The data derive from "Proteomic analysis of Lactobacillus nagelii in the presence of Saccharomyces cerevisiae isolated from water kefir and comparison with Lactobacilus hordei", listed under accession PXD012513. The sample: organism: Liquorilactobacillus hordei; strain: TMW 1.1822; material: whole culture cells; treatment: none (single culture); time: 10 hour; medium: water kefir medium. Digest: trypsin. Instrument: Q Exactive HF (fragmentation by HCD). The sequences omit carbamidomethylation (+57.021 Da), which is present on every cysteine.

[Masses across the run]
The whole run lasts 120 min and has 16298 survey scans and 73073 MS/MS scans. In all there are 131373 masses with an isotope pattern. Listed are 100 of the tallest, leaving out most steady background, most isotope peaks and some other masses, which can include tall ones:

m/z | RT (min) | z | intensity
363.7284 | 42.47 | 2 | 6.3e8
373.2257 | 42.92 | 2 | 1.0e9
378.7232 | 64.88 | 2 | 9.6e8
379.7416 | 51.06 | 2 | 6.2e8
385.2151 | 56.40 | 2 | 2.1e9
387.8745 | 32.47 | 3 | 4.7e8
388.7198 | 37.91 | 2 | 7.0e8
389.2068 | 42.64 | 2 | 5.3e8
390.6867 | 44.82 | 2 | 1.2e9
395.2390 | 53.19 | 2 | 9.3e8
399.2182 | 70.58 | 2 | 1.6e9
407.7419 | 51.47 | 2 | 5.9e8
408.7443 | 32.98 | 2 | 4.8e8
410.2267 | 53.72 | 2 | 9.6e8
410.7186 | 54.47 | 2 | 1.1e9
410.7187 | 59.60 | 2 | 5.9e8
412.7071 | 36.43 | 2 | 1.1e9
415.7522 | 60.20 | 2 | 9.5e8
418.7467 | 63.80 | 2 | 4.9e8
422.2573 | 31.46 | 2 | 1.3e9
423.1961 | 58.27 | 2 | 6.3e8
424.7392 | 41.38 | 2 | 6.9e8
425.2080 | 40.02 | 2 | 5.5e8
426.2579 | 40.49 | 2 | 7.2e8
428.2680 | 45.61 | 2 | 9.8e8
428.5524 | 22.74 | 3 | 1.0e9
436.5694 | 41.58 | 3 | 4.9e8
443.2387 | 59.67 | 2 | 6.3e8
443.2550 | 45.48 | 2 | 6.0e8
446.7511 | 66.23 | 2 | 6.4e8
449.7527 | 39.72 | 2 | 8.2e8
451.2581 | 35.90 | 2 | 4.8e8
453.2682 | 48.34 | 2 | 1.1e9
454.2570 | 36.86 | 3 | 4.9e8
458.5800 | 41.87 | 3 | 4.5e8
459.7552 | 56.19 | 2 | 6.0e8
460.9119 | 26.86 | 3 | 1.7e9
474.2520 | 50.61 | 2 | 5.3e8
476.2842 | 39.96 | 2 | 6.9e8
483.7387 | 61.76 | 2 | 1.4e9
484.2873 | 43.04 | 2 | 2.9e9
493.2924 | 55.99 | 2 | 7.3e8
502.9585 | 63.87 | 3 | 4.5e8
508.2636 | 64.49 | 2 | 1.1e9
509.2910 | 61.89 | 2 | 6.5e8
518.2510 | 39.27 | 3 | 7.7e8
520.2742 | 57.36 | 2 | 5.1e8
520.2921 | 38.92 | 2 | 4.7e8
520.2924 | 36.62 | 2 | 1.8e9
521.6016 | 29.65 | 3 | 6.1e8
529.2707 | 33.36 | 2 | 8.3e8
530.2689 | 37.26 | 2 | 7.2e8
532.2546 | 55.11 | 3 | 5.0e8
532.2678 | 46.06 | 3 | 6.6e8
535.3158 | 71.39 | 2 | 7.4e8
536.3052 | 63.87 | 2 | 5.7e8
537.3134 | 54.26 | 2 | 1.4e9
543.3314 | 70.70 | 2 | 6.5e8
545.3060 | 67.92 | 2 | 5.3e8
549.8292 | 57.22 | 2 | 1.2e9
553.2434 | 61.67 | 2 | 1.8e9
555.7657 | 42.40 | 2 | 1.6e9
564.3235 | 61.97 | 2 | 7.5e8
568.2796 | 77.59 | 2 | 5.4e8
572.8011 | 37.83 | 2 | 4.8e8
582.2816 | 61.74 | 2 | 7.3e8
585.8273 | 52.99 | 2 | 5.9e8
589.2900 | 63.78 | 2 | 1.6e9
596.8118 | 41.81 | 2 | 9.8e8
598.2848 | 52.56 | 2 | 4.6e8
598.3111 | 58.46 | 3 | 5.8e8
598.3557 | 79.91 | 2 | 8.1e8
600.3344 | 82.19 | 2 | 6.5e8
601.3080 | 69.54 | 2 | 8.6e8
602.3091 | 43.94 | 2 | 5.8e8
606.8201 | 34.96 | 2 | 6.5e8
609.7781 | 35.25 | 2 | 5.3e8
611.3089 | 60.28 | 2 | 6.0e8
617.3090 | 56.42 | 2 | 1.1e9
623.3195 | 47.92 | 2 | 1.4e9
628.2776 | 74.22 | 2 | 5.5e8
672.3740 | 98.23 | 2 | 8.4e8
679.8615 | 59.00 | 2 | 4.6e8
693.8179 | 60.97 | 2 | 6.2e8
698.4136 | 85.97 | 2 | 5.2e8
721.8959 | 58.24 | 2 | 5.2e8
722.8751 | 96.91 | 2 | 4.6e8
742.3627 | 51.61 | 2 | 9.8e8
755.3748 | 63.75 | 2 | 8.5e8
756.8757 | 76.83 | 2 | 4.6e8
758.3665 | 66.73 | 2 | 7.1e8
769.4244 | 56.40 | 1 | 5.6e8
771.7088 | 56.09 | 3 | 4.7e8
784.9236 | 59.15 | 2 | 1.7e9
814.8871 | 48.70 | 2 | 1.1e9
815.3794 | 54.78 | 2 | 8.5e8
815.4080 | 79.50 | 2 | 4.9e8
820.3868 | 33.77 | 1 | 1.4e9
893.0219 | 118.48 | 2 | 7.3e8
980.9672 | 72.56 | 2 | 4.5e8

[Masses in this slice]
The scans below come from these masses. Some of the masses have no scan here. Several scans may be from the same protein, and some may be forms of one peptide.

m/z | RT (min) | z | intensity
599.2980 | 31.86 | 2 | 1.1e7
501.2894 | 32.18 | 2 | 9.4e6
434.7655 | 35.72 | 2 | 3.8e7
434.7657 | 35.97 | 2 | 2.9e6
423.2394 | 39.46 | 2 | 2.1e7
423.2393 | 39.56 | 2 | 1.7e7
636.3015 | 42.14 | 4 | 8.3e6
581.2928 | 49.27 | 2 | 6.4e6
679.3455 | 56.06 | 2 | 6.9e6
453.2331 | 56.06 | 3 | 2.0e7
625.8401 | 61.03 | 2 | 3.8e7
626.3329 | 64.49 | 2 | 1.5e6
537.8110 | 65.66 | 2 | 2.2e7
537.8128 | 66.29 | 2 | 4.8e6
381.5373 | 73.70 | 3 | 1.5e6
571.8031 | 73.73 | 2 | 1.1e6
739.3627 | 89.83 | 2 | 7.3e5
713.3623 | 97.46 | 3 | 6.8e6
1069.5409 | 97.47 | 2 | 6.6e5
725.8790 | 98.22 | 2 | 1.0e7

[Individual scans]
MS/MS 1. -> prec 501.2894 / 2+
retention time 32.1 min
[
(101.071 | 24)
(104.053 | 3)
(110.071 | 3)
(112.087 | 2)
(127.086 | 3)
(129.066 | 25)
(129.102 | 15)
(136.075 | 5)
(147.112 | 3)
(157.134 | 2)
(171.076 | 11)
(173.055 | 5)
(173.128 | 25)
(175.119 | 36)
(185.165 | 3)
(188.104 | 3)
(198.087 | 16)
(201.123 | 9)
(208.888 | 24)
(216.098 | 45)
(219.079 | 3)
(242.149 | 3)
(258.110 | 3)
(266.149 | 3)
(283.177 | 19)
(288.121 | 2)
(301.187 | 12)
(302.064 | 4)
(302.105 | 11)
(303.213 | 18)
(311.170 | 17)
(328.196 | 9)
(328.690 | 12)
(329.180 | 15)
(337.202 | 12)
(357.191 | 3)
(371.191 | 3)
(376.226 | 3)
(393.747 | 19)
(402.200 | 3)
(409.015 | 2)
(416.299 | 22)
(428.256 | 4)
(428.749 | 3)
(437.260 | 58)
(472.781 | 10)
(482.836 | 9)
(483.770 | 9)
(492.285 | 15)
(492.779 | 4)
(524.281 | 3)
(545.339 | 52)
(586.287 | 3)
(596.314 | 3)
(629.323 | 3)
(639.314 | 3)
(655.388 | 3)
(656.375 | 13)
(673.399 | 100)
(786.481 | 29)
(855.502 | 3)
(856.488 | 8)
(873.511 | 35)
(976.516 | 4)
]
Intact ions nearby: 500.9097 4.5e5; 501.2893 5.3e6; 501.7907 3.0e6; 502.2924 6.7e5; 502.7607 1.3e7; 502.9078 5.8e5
Match: GASLQEIKR [very high]
Source protein: ATP synthase gamma chain (atpG, A0A3S6QPK7, Liquorilactobacillus hordei)
Labelled peaks: y5 = 673.399, y7²⁺ = 437.260, y4 = 545.339, b3 = 216.098, y1 = 175.119, y7 = 873.511, y6 = 786.481, int(SL-CO) = 173.128, b2 = 129.066, a2 = 101.071, y3 = 416.299, y6²⁺ = 393.747, y2 = 303.213, b4-H2O = 311.170, b3-H2O = 198.087, precursor-H2O²⁺ = 492.285, b4 = 329.180, y5-NH3 = 656.375, y5-NH3²⁺ = 328.690, a4 = 301.187, y5²⁺ = 337.202, y8²⁺ = 472.781, int(SL) = 201.123, y5-H2O²⁺ = 328.196, y7-NH3 = 856.488, precursor-NH3²⁺ = 492.779, y7-H2O²⁺ = 428.256, y5-H2O = 655.388, int(QE) = 258.110, b6 = 586.287, int(LQ) = 242.149, y7-H2O = 855.502, y7-NH3²⁺ = 428.749, int(LQE) = 371.191, a3 = 188.104, immonium R-NH3 = 112.087

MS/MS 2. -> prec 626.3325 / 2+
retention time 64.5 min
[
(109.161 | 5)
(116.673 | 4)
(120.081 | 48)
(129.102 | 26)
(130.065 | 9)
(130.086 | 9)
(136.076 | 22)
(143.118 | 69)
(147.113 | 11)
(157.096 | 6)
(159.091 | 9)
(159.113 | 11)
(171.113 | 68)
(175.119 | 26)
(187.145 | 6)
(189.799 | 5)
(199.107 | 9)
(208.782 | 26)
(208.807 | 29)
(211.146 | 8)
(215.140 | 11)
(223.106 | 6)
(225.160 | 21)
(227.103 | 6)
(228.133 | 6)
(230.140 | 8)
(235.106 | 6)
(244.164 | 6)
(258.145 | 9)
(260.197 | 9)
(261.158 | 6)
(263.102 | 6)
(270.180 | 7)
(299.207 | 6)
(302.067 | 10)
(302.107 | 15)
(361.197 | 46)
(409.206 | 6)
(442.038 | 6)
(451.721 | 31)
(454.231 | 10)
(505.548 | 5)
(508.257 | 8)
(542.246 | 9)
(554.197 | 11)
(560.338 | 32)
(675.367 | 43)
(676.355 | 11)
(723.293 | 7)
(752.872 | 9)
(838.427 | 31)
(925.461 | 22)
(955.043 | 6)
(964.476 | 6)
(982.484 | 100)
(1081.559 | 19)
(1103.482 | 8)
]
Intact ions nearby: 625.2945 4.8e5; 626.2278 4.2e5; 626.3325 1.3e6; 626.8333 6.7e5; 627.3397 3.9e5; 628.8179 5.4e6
Match: GLVGSYN(+0.98)SNVIK [high]
Source protein: ATP synthase gamma chain (atpG, A0A3S6QPK7, Liquorilactobacillus hordei)
Labelled peaks: y9 = 982.484, a2 = 143.118, b2 = 171.113, y6 = 675.367, y5 = 560.338, y7 = 838.427, y1-H2O = 129.102, y8 = 925.461, immonium Y = 136.076, y10 = 1081.559, y1 = 147.113, y8-H2O²⁺ = 454.231, y1-NH3 = 130.086, y2 = 260.197, b3 = 270.180, int(VG) = 157.096, y9-H2O = 964.476

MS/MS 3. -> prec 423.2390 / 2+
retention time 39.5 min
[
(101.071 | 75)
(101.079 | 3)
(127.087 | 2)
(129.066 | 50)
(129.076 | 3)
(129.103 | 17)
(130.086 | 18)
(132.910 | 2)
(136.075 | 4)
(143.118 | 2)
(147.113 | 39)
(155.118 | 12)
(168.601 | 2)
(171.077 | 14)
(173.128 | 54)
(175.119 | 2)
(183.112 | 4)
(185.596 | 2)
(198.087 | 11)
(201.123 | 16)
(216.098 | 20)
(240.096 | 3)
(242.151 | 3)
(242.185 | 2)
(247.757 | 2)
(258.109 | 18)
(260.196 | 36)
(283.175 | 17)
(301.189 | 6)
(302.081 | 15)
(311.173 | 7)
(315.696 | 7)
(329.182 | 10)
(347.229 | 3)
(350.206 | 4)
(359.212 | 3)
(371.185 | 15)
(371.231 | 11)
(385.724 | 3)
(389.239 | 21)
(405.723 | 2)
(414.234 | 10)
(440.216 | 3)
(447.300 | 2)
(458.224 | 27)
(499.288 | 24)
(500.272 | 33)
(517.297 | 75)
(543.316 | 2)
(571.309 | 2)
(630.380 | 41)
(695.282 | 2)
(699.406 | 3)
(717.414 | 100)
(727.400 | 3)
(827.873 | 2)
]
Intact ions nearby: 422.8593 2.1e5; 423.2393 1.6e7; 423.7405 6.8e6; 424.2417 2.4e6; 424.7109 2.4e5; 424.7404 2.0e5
Relative to scan 1, this peptide measures about 156.10 Da lighter. Recurring here: scan 1's b2, b3 and b4. Shifted by that mass: that scan's y2 to 147.113 (y1 here), y3 to 260.196 (y2 here), y4 to 389.239 (y3 here), y5 to 517.297 (y4 here), y6 to 630.380 (y5 here).
Match: GASLQEIK [very high]
Source protein: ATP synthase gamma chain (atpG, A0A3S6QPK7, Liquorilactobacillus hordei)
Labelled peaks: y6 = 717.414, y4 = 517.297, a2 = 101.071, int(SL-CO) = 173.128, b2 = 129.066, y5 = 630.380, y1 = 147.113, y2 = 260.196, y4-NH3 = 500.272, int(SLQE) = 458.224, y4-H2O = 499.288, y3 = 389.239, b3 = 216.098, int(QE) = 258.109, y1-NH3 = 130.086, y1-H2O = 129.103, int(SL) = 201.123, y3-H2O = 371.231, b3-H2O = 198.087, precursor-H2O²⁺ = 414.234, b4 = 329.182, b4-H2O = 311.173, y5²⁺ = 315.696, a4 = 301.189, int(SL-H2O) = 183.112, y6-H2O²⁺ = 350.206, int(LQ) = 242.151, y7-H2O²⁺ = 385.724, int(QE-H2O) = 240.096, b5-NH3 = 440.216, y6-H2O = 699.406, y6²⁺ = 359.212, y2-H2O = 242.185

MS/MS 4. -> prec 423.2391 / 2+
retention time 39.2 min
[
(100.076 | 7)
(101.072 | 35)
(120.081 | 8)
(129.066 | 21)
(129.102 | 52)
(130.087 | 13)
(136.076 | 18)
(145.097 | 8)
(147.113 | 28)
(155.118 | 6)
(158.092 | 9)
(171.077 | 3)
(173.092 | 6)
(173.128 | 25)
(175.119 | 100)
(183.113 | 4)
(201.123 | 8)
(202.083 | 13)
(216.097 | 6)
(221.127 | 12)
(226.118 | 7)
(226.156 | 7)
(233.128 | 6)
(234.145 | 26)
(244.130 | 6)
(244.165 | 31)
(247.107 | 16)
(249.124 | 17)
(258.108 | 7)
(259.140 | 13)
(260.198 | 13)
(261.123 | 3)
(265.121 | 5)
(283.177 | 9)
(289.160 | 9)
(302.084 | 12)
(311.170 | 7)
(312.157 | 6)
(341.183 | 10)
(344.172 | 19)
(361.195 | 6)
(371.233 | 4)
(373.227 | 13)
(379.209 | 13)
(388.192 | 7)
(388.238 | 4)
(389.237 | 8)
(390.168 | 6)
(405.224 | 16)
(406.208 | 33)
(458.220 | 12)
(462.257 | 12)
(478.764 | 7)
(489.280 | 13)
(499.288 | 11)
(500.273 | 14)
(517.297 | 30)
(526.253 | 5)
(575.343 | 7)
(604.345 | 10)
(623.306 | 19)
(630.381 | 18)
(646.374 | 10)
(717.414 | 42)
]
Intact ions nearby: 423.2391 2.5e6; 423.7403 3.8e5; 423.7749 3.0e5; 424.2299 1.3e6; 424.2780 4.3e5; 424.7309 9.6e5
Same precursor as scan 3 and at about the same time. The peaks in common include scan 3's b2, b3, y1, y2, y3, y4, y5 and y6.
Match: GASLQEIK [very high]
Source protein: ATP synthase gamma chain (atpG, A0A3S6QPK7, Liquorilactobacillus hordei)
Labelled peaks: y1-H2O = 129.102, y6 = 717.414, a2 = 101.072, y4 = 517.297, y1 = 147.113, b2 = 129.066, y5 = 630.381, y4-NH3 = 500.273, y1-NH3 = 130.087, y2 = 260.198, y4-H2O = 499.288, y3 = 389.237, b4-H2O = 311.170, b3 = 216.097, y3-H2O = 371.233

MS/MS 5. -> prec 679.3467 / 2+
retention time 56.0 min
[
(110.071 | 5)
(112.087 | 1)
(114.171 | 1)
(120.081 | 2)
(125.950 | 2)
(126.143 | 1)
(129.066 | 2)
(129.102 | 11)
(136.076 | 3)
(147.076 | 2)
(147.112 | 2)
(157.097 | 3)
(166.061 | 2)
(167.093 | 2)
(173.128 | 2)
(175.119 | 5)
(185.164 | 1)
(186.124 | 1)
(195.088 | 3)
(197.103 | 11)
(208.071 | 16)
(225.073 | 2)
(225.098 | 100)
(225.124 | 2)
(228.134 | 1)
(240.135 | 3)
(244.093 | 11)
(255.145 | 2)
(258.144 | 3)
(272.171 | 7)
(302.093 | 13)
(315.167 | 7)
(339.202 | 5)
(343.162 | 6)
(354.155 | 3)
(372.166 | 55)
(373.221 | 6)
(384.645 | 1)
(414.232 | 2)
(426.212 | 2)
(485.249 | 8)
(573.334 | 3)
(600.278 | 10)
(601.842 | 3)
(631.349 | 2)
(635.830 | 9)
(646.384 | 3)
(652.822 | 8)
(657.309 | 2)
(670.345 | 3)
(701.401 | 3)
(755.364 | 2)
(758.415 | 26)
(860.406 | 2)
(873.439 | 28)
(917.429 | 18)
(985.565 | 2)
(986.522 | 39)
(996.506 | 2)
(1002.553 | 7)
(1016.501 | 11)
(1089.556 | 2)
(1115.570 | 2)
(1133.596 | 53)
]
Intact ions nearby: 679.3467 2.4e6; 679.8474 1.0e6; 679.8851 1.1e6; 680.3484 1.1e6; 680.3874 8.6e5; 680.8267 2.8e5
Match: SHFLDGGASITPR [very high]
Source protein: ATP synthase gamma chain (atpG, A0A3S6QPK7, Liquorilactobacillus hordei)
Labelled peaks: b2 = 225.098, b3 = 372.166, y11 = 1133.596, y10 = 986.522, y9 = 873.439, y8 = 758.415, a2 = 197.103, b5 = 600.278, y12²⁺ = 635.830, b4 = 485.249, y2 = 272.171, int(LDGG) = 343.162, y3 = 373.221, y1 = 175.119, immonium H = 110.071, y7 = 701.401, y5 = 573.334, precursor-H2O²⁺ = 670.345, b3-H2O = 354.155, int(GA) = 129.066, immonium F = 120.081, y2-NH3 = 255.145, immonium R-NH3 = 112.087

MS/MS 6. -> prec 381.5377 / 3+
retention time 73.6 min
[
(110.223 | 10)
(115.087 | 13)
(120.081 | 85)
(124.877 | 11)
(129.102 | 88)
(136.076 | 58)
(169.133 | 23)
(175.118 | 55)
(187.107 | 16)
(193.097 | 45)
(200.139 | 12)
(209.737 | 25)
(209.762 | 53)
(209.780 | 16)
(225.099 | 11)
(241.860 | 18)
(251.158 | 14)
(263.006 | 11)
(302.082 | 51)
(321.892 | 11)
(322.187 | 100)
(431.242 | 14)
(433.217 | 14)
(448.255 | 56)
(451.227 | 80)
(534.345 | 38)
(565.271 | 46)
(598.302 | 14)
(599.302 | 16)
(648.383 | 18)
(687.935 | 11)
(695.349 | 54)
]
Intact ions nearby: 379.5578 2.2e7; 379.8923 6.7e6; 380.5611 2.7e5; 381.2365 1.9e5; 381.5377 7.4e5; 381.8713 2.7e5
Match: GYKVPFEFR [very high]
Source protein: ATP synthase gamma chain (atpG, A0A3S6QPK7, Liquorilactobacillus hordei)
Labelled peaks: y2 = 322.187, immonium F = 120.081, y3 = 451.227, immonium Y = 136.076, b4 = 448.255, y1 = 175.118, y5 = 695.349, a2 = 193.097, y3-H2O = 433.217, y4 = 598.302

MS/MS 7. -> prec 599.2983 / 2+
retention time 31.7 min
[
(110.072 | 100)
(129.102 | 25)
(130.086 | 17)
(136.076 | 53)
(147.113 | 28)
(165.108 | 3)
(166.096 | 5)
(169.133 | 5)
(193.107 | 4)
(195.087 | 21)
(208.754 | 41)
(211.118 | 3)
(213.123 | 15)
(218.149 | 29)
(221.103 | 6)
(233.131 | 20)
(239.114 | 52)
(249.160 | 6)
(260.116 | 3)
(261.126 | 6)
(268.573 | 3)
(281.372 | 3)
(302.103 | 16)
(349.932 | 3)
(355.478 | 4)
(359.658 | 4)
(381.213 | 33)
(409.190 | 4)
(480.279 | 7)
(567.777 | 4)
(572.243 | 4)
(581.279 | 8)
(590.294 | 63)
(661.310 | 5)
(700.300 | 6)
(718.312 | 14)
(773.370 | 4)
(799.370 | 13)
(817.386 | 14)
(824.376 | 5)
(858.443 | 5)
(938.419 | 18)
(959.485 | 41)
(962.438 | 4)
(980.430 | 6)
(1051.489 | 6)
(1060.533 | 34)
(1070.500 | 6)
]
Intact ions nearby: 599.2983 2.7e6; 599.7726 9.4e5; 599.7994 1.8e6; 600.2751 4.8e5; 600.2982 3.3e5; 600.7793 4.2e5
Match: HTTSYQVYAK [very high]
Source protein: ATP synthase gamma chain (atpG, A0A3S6QPK7, Liquorilactobacillus hordei)
Labelled peaks: immonium H = 110.072, precursor-H2O²⁺ = 590.294, immonium Y = 136.076, b2 = 239.114, y8 = 959.485, y9 = 1060.533, y3 = 381.213, y2 = 218.149, y1 = 147.113, y1-H2O = 129.102, y1-NH3 = 130.086, b6 = 718.312, b7 = 817.386, b7-H2O = 799.370, y4 = 480.279, b2-H2O = 221.103, b6-H2O = 700.300, b9 = 1051.489, b8 = 980.430, y7 = 858.443, b5-H2O = 572.243, b8-H2O = 962.438, b6²⁺ = 359.658, b7²⁺ = 409.190, a2 = 211.118

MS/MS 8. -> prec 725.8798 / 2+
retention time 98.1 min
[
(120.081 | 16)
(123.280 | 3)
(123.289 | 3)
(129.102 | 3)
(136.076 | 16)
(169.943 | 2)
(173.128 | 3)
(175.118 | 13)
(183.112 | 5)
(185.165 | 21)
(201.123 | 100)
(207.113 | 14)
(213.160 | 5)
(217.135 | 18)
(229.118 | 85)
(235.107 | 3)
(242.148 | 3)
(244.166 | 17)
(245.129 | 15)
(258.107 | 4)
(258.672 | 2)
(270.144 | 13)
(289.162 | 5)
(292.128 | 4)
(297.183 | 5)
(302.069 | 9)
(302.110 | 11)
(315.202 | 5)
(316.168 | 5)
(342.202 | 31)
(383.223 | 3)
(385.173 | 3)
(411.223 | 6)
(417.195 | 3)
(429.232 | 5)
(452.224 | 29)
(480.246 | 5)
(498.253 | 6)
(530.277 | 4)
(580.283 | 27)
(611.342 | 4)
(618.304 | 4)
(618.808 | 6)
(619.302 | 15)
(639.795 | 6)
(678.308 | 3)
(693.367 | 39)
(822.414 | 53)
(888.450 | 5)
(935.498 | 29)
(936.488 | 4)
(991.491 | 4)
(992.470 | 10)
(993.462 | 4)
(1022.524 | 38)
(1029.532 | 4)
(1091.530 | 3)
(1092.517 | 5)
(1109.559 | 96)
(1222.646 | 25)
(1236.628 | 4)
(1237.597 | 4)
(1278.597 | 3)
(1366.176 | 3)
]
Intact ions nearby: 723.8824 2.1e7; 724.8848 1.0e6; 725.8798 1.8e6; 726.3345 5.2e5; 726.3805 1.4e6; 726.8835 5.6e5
Match: DIISSLELQYNR [very high]
Source protein: ATP synthase gamma chain (atpG, A0A3S6QPK7, Liquorilactobacillus hordei)
Labelled peaks: a2 = 201.123, y9 = 1109.559, b2 = 229.118, y6 = 822.414, y5 = 693.367, y8 = 1022.524, b3 = 342.202, y3 = 452.224, y7 = 935.498, y4 = 580.283, y10 = 1222.646, immonium Y = 136.076, y1 = 175.118, b5-H2O = 498.253, b4-H2O = 411.223, y2 = 289.162, b4 = 429.232, y9-NH3 = 1092.517, int(QY) = 292.128, b6-H2O = 611.342, int(LQ) = 242.148, int(SSLE) = 417.195

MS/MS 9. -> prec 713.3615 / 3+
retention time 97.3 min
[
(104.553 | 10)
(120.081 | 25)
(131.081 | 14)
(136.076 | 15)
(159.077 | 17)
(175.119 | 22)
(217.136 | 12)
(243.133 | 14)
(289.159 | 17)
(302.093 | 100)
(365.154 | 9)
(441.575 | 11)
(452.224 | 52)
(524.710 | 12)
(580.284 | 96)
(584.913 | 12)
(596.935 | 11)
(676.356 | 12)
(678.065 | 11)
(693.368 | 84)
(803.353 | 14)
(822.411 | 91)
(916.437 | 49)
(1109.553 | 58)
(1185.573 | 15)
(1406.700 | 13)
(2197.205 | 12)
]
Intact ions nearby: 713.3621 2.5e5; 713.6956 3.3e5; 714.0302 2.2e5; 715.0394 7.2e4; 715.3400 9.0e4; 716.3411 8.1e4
Relative to scan 8, this peptide measures about 687.32 Da heavier. Recurring here: scan 8's y1, y2, y3, y4, y5, y6 and y9. Shifted by that mass: scan 8's b2 to 916.437 (b9 here).
Match: SATDNAKDIISSLELQYNR [very high]
Source protein: ATP synthase gamma chain (atpG, A0A3S6QPK7, Liquorilactobacillus hordei)
Labelled peaks: y4 = 580.284, y6 = 822.411, y5 = 693.368, y9 = 1109.553, y3 = 452.224, b9 = 916.437, y1 = 175.119, b2 = 159.077, y2 = 289.159, b12-H2O = 1185.573, immonium Y = 136.076, int(LE) = 243.133, b8 = 803.353, a2 = 131.081

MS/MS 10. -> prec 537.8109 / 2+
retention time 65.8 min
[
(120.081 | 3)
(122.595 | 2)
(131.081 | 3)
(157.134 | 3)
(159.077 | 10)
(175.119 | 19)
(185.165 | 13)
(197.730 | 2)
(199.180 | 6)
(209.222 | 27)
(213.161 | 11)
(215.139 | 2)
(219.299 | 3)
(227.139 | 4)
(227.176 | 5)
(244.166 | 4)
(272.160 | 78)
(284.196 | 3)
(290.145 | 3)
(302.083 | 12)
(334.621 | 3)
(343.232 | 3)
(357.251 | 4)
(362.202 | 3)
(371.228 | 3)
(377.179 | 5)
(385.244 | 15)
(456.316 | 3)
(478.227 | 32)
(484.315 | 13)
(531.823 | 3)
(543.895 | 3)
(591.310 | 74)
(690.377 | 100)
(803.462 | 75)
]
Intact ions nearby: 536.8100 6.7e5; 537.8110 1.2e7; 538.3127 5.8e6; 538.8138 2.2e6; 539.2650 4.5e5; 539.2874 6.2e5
Match: TGIIVITSDR [very high]
Source protein: ATP synthase gamma chain (atpG, A0A3S6QPK7, Liquorilactobacillus hordei)
Labelled peaks: y6 = 690.377, b3 = 272.160, y7 = 803.462, y5 = 591.310, y4 = 478.227, y1 = 175.119, b4 = 385.244, b5 = 484.315, int(IV-CO) = 185.165, int(IV) = 213.161, b2 = 159.077, int(II-CO) = 199.180, int(II) = 227.176, y3 = 377.179, a3 = 244.166, a4 = 357.251, int(GII) = 284.196, a5 = 456.316, y2 = 290.145, a2 = 131.081, int(IT) = 215.139

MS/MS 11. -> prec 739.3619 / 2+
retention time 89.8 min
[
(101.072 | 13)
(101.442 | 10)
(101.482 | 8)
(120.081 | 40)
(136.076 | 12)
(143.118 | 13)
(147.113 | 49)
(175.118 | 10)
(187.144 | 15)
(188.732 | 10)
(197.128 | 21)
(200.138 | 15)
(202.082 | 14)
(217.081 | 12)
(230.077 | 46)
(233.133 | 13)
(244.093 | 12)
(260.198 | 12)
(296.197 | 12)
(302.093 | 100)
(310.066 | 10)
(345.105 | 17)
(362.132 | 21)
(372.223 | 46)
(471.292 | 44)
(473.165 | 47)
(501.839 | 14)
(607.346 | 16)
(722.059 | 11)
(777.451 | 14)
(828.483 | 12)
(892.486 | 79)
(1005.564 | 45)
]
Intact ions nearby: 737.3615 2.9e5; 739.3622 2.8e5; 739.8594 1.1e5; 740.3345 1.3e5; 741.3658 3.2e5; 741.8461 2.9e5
Match: NDDQIDGLSM(+15.99)LIK [very high]
Source protein: ATP synthase gamma chain (atpG, A0A3S6QPK7, Liquorilactobacillus hordei)
Labelled peaks: y8 = 892.486, y1 = 147.113, b4 = 473.165, b2 = 230.077, y9 = 1005.564, b3 = 345.105, y5 = 607.346, a2 = 202.082, y7 = 777.451, immonium Q = 101.072, y8-CH4SO = 828.483, y2 = 260.198, int(DQ) = 244.093

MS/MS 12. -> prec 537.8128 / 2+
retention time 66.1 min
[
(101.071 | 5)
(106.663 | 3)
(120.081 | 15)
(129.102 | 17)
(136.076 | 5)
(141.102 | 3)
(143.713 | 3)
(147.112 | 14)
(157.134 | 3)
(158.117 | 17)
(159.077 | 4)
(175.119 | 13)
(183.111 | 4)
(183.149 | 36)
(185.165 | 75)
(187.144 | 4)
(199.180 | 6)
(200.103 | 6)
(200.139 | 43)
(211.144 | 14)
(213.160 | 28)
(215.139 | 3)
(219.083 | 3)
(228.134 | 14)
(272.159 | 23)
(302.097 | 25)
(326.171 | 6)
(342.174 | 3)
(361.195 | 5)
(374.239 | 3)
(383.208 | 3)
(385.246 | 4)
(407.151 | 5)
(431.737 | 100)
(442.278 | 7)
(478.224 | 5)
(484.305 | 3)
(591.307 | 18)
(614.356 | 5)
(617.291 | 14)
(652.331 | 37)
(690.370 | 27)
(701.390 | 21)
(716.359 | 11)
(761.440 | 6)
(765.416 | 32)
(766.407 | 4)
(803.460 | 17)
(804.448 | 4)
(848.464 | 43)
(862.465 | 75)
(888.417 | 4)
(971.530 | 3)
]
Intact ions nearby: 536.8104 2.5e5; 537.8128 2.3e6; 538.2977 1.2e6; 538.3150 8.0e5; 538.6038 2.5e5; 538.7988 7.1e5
Same precursor as scan 10 and at about the same time. Shared peaks include scan 10's b3, b4, b5, y1, y4, y5, y6 and y7.
Match: TGIIVITSDR [high]; or IVPLDYQVK [very low]
The fragments do not clearly separate these candidates.
Source protein: ATP synthase gamma chain (atpG, A0A3S6QPK7, Liquorilactobacillus hordei)
Labelled peaks under the best match: y6 = 690.370, b3 = 272.159, y5 = 591.307, y7 = 803.460, y1 = 175.119, y4 = 478.224, b2 = 159.077, b4 = 385.246, b5 = 484.305

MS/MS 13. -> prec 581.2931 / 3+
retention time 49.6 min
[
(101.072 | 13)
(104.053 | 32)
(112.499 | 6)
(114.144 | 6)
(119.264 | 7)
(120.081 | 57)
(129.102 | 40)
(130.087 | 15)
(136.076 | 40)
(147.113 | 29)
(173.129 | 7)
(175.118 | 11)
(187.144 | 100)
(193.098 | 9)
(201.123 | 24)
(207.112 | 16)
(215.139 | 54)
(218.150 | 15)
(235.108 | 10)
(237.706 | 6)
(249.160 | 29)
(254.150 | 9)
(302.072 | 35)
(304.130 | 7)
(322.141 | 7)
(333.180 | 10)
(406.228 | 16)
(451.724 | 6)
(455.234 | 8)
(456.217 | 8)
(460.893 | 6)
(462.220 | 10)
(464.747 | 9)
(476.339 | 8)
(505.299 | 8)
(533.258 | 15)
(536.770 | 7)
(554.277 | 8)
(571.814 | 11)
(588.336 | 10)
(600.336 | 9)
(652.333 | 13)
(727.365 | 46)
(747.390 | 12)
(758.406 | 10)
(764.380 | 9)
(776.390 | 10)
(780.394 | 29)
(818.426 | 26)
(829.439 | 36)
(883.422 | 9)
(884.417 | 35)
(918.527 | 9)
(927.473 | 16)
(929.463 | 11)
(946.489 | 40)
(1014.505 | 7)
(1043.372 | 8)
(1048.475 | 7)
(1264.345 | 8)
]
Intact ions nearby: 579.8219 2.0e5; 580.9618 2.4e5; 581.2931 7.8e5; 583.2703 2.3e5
Match: KTEQITGAMQM(+15.99)VSTAK picked at isotope +2 [very high]
Source protein: ATP synthase gamma chain (atpG, A0A3S6QPK7, Liquorilactobacillus hordei)
Labelled peaks: y1-H2O = 129.102, b8 = 829.439, immonium M = 104.053, y1 = 147.113, y7 = 780.394, y2-NH3 = 201.123, y4 = 406.228, y2 = 218.150, y1-NH3 = 130.087, immonium Q = 101.072, y6 = 652.333, b7 = 758.406, y6-CH4SO = 588.336, b5 = 600.336, y5 = 505.299, y8²⁺ = 456.217

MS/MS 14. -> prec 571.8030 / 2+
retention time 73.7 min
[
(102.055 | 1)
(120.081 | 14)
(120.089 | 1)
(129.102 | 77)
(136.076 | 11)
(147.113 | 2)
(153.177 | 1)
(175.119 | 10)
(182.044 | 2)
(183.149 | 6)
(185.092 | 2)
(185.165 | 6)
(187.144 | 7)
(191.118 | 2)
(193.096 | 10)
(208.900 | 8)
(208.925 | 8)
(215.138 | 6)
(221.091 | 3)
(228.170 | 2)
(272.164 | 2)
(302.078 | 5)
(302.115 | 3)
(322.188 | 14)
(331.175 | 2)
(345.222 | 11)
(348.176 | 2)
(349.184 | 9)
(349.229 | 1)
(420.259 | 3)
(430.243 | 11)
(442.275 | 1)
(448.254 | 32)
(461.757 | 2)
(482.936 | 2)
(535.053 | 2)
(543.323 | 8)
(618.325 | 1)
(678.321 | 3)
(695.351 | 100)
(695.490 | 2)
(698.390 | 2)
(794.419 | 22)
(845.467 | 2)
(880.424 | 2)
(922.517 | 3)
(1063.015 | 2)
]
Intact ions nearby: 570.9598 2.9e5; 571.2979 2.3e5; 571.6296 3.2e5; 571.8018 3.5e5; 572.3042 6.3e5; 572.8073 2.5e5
Same neutral mass as scan 6, at another charge and at about the same time. Shared peaks include scan 6's b4, y1, y2 and y5.
Match: GYKVPFEFR [very high]
Source protein: ATP synthase gamma chain (atpG, A0A3S6QPK7, Liquorilactobacillus hordei)
Labelled peaks: y5 = 695.351, b4 = 448.254, y6 = 794.419, immonium F = 120.081, y2 = 322.188, b4-H2O = 430.243, immonium Y = 136.076, y1 = 175.119, a2 = 193.096, b3 = 349.184, y7 = 922.517, y5-NH3 = 678.321, b2 = 221.091, a4 = 420.259, int(KV) = 228.170, b3-H2O = 331.175, y5²⁺ = 348.176, y7²⁺ = 461.757, immonium E = 102.055

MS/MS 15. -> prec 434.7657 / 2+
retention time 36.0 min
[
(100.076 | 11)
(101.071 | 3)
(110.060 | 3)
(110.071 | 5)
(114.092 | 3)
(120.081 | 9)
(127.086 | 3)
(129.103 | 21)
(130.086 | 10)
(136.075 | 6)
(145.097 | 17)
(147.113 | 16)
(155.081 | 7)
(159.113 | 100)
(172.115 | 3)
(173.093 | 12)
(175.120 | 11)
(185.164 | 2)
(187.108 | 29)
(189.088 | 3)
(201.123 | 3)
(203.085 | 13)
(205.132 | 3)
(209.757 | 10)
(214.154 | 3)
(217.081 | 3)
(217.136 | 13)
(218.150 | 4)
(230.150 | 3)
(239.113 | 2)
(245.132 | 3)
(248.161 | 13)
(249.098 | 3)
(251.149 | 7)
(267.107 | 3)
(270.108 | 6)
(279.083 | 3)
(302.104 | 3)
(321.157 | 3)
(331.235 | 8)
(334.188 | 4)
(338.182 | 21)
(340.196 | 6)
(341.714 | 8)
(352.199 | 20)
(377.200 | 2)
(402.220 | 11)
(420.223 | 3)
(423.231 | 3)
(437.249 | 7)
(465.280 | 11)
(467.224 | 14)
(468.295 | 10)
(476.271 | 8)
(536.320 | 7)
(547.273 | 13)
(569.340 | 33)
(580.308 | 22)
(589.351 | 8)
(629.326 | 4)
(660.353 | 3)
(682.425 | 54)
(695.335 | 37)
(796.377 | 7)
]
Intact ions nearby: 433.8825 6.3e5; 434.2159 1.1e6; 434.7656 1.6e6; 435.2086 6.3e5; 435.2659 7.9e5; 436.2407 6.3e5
Match: SVITHLAK [very high]
Source protein: ATP synthase gamma chain (atpG, A0A3S6QPK7, Liquorilactobacillus hordei)
Labelled peaks: a2 = 159.113, y6 = 682.425, y5 = 569.340, b2 = 187.108, y1-H2O = 129.103, int(ITH) = 352.199, y1 = 147.113, int(ITHL) = 465.280, y4 = 468.295, y1-NH3 = 130.086, y6²⁺ = 341.714, y3 = 331.235, immonium H = 110.071, y2 = 218.150, int(ITH-H2O) = 334.188, y2-NH3 = 201.123

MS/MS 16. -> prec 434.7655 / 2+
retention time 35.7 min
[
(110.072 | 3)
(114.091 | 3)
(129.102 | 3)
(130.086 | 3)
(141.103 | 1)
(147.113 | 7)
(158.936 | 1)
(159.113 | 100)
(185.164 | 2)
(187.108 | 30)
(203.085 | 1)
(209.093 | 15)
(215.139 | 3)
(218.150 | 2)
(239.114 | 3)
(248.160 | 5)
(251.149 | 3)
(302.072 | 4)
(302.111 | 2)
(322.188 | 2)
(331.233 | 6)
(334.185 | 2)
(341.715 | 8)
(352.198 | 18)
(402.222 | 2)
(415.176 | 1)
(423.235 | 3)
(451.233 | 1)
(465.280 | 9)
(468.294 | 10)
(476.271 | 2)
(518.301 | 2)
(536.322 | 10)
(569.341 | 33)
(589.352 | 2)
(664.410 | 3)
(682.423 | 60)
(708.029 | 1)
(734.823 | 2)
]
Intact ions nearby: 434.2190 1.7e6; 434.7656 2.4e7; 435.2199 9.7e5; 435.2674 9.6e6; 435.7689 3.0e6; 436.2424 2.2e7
Same precursor as scan 15 and at about the same time. Shared peaks include scan 15's b2, y1, y2, y3, y4, y5, y6 and y6²⁺.
Match: SVITHLAK [very high]
Source protein: ATP synthase gamma chain (atpG, A0A3S6QPK7, Liquorilactobacillus hordei)
Labelled peaks: a2 = 159.113, y6 = 682.423, y5 = 569.341, b2 = 187.108, int(ITH) = 352.198, y4 = 468.294, int(ITHL) = 465.280, y6²⁺ = 341.715, y1 = 147.113, y3 = 331.233, y1-NH3 = 130.086, int(TH) = 239.114, y6-H2O = 664.410, int(HL) = 251.149, immonium H = 110.072, y1-H2O = 129.102, int(THLA) = 423.235, int(IT) = 215.139, int(ITH-H2O) = 334.185, y2 = 218.150, int(HLA) = 322.188

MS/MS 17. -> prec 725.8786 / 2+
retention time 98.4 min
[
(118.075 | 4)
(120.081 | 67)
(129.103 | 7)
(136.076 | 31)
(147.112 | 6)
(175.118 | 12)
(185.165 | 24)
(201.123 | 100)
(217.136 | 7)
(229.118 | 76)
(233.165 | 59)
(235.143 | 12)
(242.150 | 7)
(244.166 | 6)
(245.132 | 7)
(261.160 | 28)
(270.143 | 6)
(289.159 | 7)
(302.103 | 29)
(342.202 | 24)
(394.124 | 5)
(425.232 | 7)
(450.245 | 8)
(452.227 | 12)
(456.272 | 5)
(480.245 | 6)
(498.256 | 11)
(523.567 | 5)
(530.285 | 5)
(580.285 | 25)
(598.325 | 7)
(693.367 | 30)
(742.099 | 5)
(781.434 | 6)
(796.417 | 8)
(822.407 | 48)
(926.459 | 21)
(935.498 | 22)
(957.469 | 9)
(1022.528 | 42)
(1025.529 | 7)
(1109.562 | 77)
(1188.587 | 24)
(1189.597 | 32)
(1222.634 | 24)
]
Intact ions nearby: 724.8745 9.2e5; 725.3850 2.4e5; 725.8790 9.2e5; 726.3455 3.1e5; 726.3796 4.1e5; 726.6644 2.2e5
Same precursor as scan 8 and at about the same time. The peaks in common include that scan's y3, y4, y5, y6, y7, y8, y9 and y10.
Match: DIISSLELQYNR [very high]
Source protein: ATP synthase gamma chain (atpG, A0A3S6QPK7, Liquorilactobacillus hordei)
Labelled peaks: a2 = 201.123, y9 = 1109.562, b2 = 229.118, y6 = 822.407, y8 = 1022.528, immonium Y = 136.076, y5 = 693.367, y4 = 580.285, b3 = 342.202, y10 = 1222.634, y7 = 935.498, y3 = 452.227, y1 = 175.118, b5-H2O = 498.256, int(LQ) = 242.150, y2 = 289.159

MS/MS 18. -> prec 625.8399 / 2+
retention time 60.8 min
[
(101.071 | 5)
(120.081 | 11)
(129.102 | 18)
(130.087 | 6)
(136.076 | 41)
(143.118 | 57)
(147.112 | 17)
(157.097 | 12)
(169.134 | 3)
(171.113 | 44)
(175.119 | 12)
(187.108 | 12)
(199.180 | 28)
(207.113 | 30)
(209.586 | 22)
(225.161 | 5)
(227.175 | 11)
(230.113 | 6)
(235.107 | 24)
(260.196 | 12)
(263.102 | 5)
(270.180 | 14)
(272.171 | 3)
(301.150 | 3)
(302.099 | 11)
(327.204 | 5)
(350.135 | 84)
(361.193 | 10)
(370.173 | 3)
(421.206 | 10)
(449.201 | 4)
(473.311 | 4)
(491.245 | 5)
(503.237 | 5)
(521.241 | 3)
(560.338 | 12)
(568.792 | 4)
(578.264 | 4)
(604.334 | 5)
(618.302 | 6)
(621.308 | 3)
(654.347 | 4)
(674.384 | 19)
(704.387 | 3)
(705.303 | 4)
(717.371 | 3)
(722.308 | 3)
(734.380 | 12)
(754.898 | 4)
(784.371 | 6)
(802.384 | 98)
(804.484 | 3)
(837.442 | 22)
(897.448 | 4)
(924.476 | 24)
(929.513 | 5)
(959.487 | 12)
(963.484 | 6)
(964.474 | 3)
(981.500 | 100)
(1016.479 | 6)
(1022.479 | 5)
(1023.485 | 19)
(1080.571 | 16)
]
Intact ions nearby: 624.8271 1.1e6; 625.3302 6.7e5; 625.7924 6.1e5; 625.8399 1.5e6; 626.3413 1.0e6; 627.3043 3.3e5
Against scan 2, this peptide measures about 0.99 Da lighter. Recurring here: that scan's b2, b3, y1, y2 and y5. Shifted by that mass: that scan's y6 to 674.384, y7 to 837.442, y8 to 924.476, y9 to 981.500, y10 to 1080.571.
Match: GLVGSYNSNVIK [very high]
Source protein: ATP synthase gamma chain (atpG, A0A3S6QPK7, Liquorilactobacillus hordei)
Labelled peaks: y9 = 981.500, a2 = 143.118, b2 = 171.113, immonium Y = 136.076, y8 = 924.476, y7 = 837.442, y6 = 674.384, y1-H2O = 129.102, y1 = 147.112, y10 = 1080.571, b3 = 270.180, y5 = 560.338, int(VG) = 157.097, y2 = 260.196, y1-NH3 = 130.087, y9-H2O = 963.484, y9²⁺ = 491.245, b4 = 327.204, y4 = 473.311, y9-NH3 = 964.474, int(SNV) = 301.150

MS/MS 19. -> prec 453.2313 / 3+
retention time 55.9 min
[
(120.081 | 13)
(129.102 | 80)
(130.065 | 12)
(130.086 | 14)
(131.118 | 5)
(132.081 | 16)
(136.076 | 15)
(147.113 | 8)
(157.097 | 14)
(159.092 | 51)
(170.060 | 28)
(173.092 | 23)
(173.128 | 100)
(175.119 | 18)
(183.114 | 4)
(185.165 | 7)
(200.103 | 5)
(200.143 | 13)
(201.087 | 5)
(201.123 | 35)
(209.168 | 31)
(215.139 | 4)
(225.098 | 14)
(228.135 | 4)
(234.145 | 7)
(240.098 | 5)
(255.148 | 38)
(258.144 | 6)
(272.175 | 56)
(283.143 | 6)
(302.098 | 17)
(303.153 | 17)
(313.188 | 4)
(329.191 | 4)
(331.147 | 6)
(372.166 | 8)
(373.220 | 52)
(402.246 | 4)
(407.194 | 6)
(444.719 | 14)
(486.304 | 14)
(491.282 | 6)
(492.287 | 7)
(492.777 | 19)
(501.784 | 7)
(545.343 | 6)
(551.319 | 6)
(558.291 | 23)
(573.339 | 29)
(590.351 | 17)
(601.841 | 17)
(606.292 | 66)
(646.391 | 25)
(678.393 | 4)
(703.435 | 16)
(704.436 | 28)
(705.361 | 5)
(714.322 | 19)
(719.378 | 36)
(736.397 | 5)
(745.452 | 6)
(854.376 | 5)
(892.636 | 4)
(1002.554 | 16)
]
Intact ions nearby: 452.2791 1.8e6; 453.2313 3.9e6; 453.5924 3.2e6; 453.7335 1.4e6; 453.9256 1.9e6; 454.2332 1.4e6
Same neutral mass as scan 5, at another charge and at about the same time. The peaks in common include scan 5's b2, b3, y1, y2, y3 and y5.
Match: SHFLDGGASITPR [very high]
Source protein: ATP synthase gamma chain (atpG, A0A3S6QPK7, Liquorilactobacillus hordei)
Labelled peaks: y2 = 272.175, y3 = 373.220, y2-NH3 = 255.148, y5 = 573.339, y11-H2O²⁺ = 558.291, b7 = 714.322, y1 = 175.119, y4 = 486.304, b2 = 225.098, immonium F = 120.081, b3 = 372.166, b9-H2O = 854.376
Looks chimeric with: GVTVEQVTELRK, 3+, precursor 453.59. Ions: y1 = 147.113, b2 = 157.097, b3 = 258.144, y4 = 545.343, y5 = 646.391, y6 = 745.452, y8 = 1002.554

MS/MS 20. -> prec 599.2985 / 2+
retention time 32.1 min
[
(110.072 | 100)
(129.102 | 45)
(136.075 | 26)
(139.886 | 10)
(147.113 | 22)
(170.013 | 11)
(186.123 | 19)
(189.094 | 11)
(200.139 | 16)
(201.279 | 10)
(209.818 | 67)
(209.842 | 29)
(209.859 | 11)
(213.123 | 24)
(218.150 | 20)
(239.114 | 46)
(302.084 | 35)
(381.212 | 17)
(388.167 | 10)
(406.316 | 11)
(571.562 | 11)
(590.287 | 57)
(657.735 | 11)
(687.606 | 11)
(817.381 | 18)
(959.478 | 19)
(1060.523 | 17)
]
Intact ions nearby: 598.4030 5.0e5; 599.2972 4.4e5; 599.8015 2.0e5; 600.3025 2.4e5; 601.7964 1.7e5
Same precursor as scan 7 and at about the same time. Shared peaks include scan 7's b2, b7, y1, y2, y3, y8 and y9.
Match: HTTSYQVYAK [very high]
Source protein: ATP synthase gamma chain (atpG, A0A3S6QPK7, Liquorilactobacillus hordei)
Labelled peaks: immonium H = 110.072, precursor-H2O²⁺ = 590.287, b2 = 239.114, y1-H2O = 129.102, immonium Y = 136.075, y1 = 147.113, y2 = 218.150, y8 = 959.478, b7 = 817.381, y3 = 381.212, y9 = 1060.523, y2-H2O = 200.139

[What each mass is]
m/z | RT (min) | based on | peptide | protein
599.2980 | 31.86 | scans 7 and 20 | HTTSYQVYAK | atpG
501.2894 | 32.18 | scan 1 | GASLQEIKR | atpG
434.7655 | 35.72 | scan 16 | SVITHLAK | atpG
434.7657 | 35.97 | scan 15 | SVITHLAK | atpG
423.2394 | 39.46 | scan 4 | GASLQEIK | atpG
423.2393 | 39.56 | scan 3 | GASLQEIK | atpG
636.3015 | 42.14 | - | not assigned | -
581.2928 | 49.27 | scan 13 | KTEQITGAMQM(+15.99)VSTAK picked at isotope +2 | atpG
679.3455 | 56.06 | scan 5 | SHFLDGGASITPR | atpG
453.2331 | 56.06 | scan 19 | SHFLDGGASITPR | atpG
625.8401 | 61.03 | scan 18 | GLVGSYNSNVIK | atpG
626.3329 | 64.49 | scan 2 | GLVGSYN(+0.98)SNVIK | atpG
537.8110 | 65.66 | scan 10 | TGIIVITSDR | atpG
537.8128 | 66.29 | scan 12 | TGIIVITSDR | atpG
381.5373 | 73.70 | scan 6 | GYKVPFEFR | atpG
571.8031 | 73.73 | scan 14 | GYKVPFEFR | atpG
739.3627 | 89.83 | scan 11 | NDDQIDGLSM(+15.99)LIK | atpG
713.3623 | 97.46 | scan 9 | SATDNAKDIISSLELQYNR | atpG
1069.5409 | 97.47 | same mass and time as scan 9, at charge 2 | SATDNAKDIISSLELQYNR | atpG
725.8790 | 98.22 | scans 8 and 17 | DIISSLELQYNR | atpG

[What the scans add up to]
- Scans 1, 2, 3, 4, 5, 6, 7, 8, 9, 10, 11, 12, 13, 14, 15, 16, 17, 18, 19 and 20: 12 peptides of ATP synthase gamma chain (atpG, A0A3S6QPK7, Liquorilactobacillus hordei). These scans cover residues 2-10, 17-32, 39-48, 52-72, 80-92, 98-119, 152-160 and 281-299 of its 320 residues.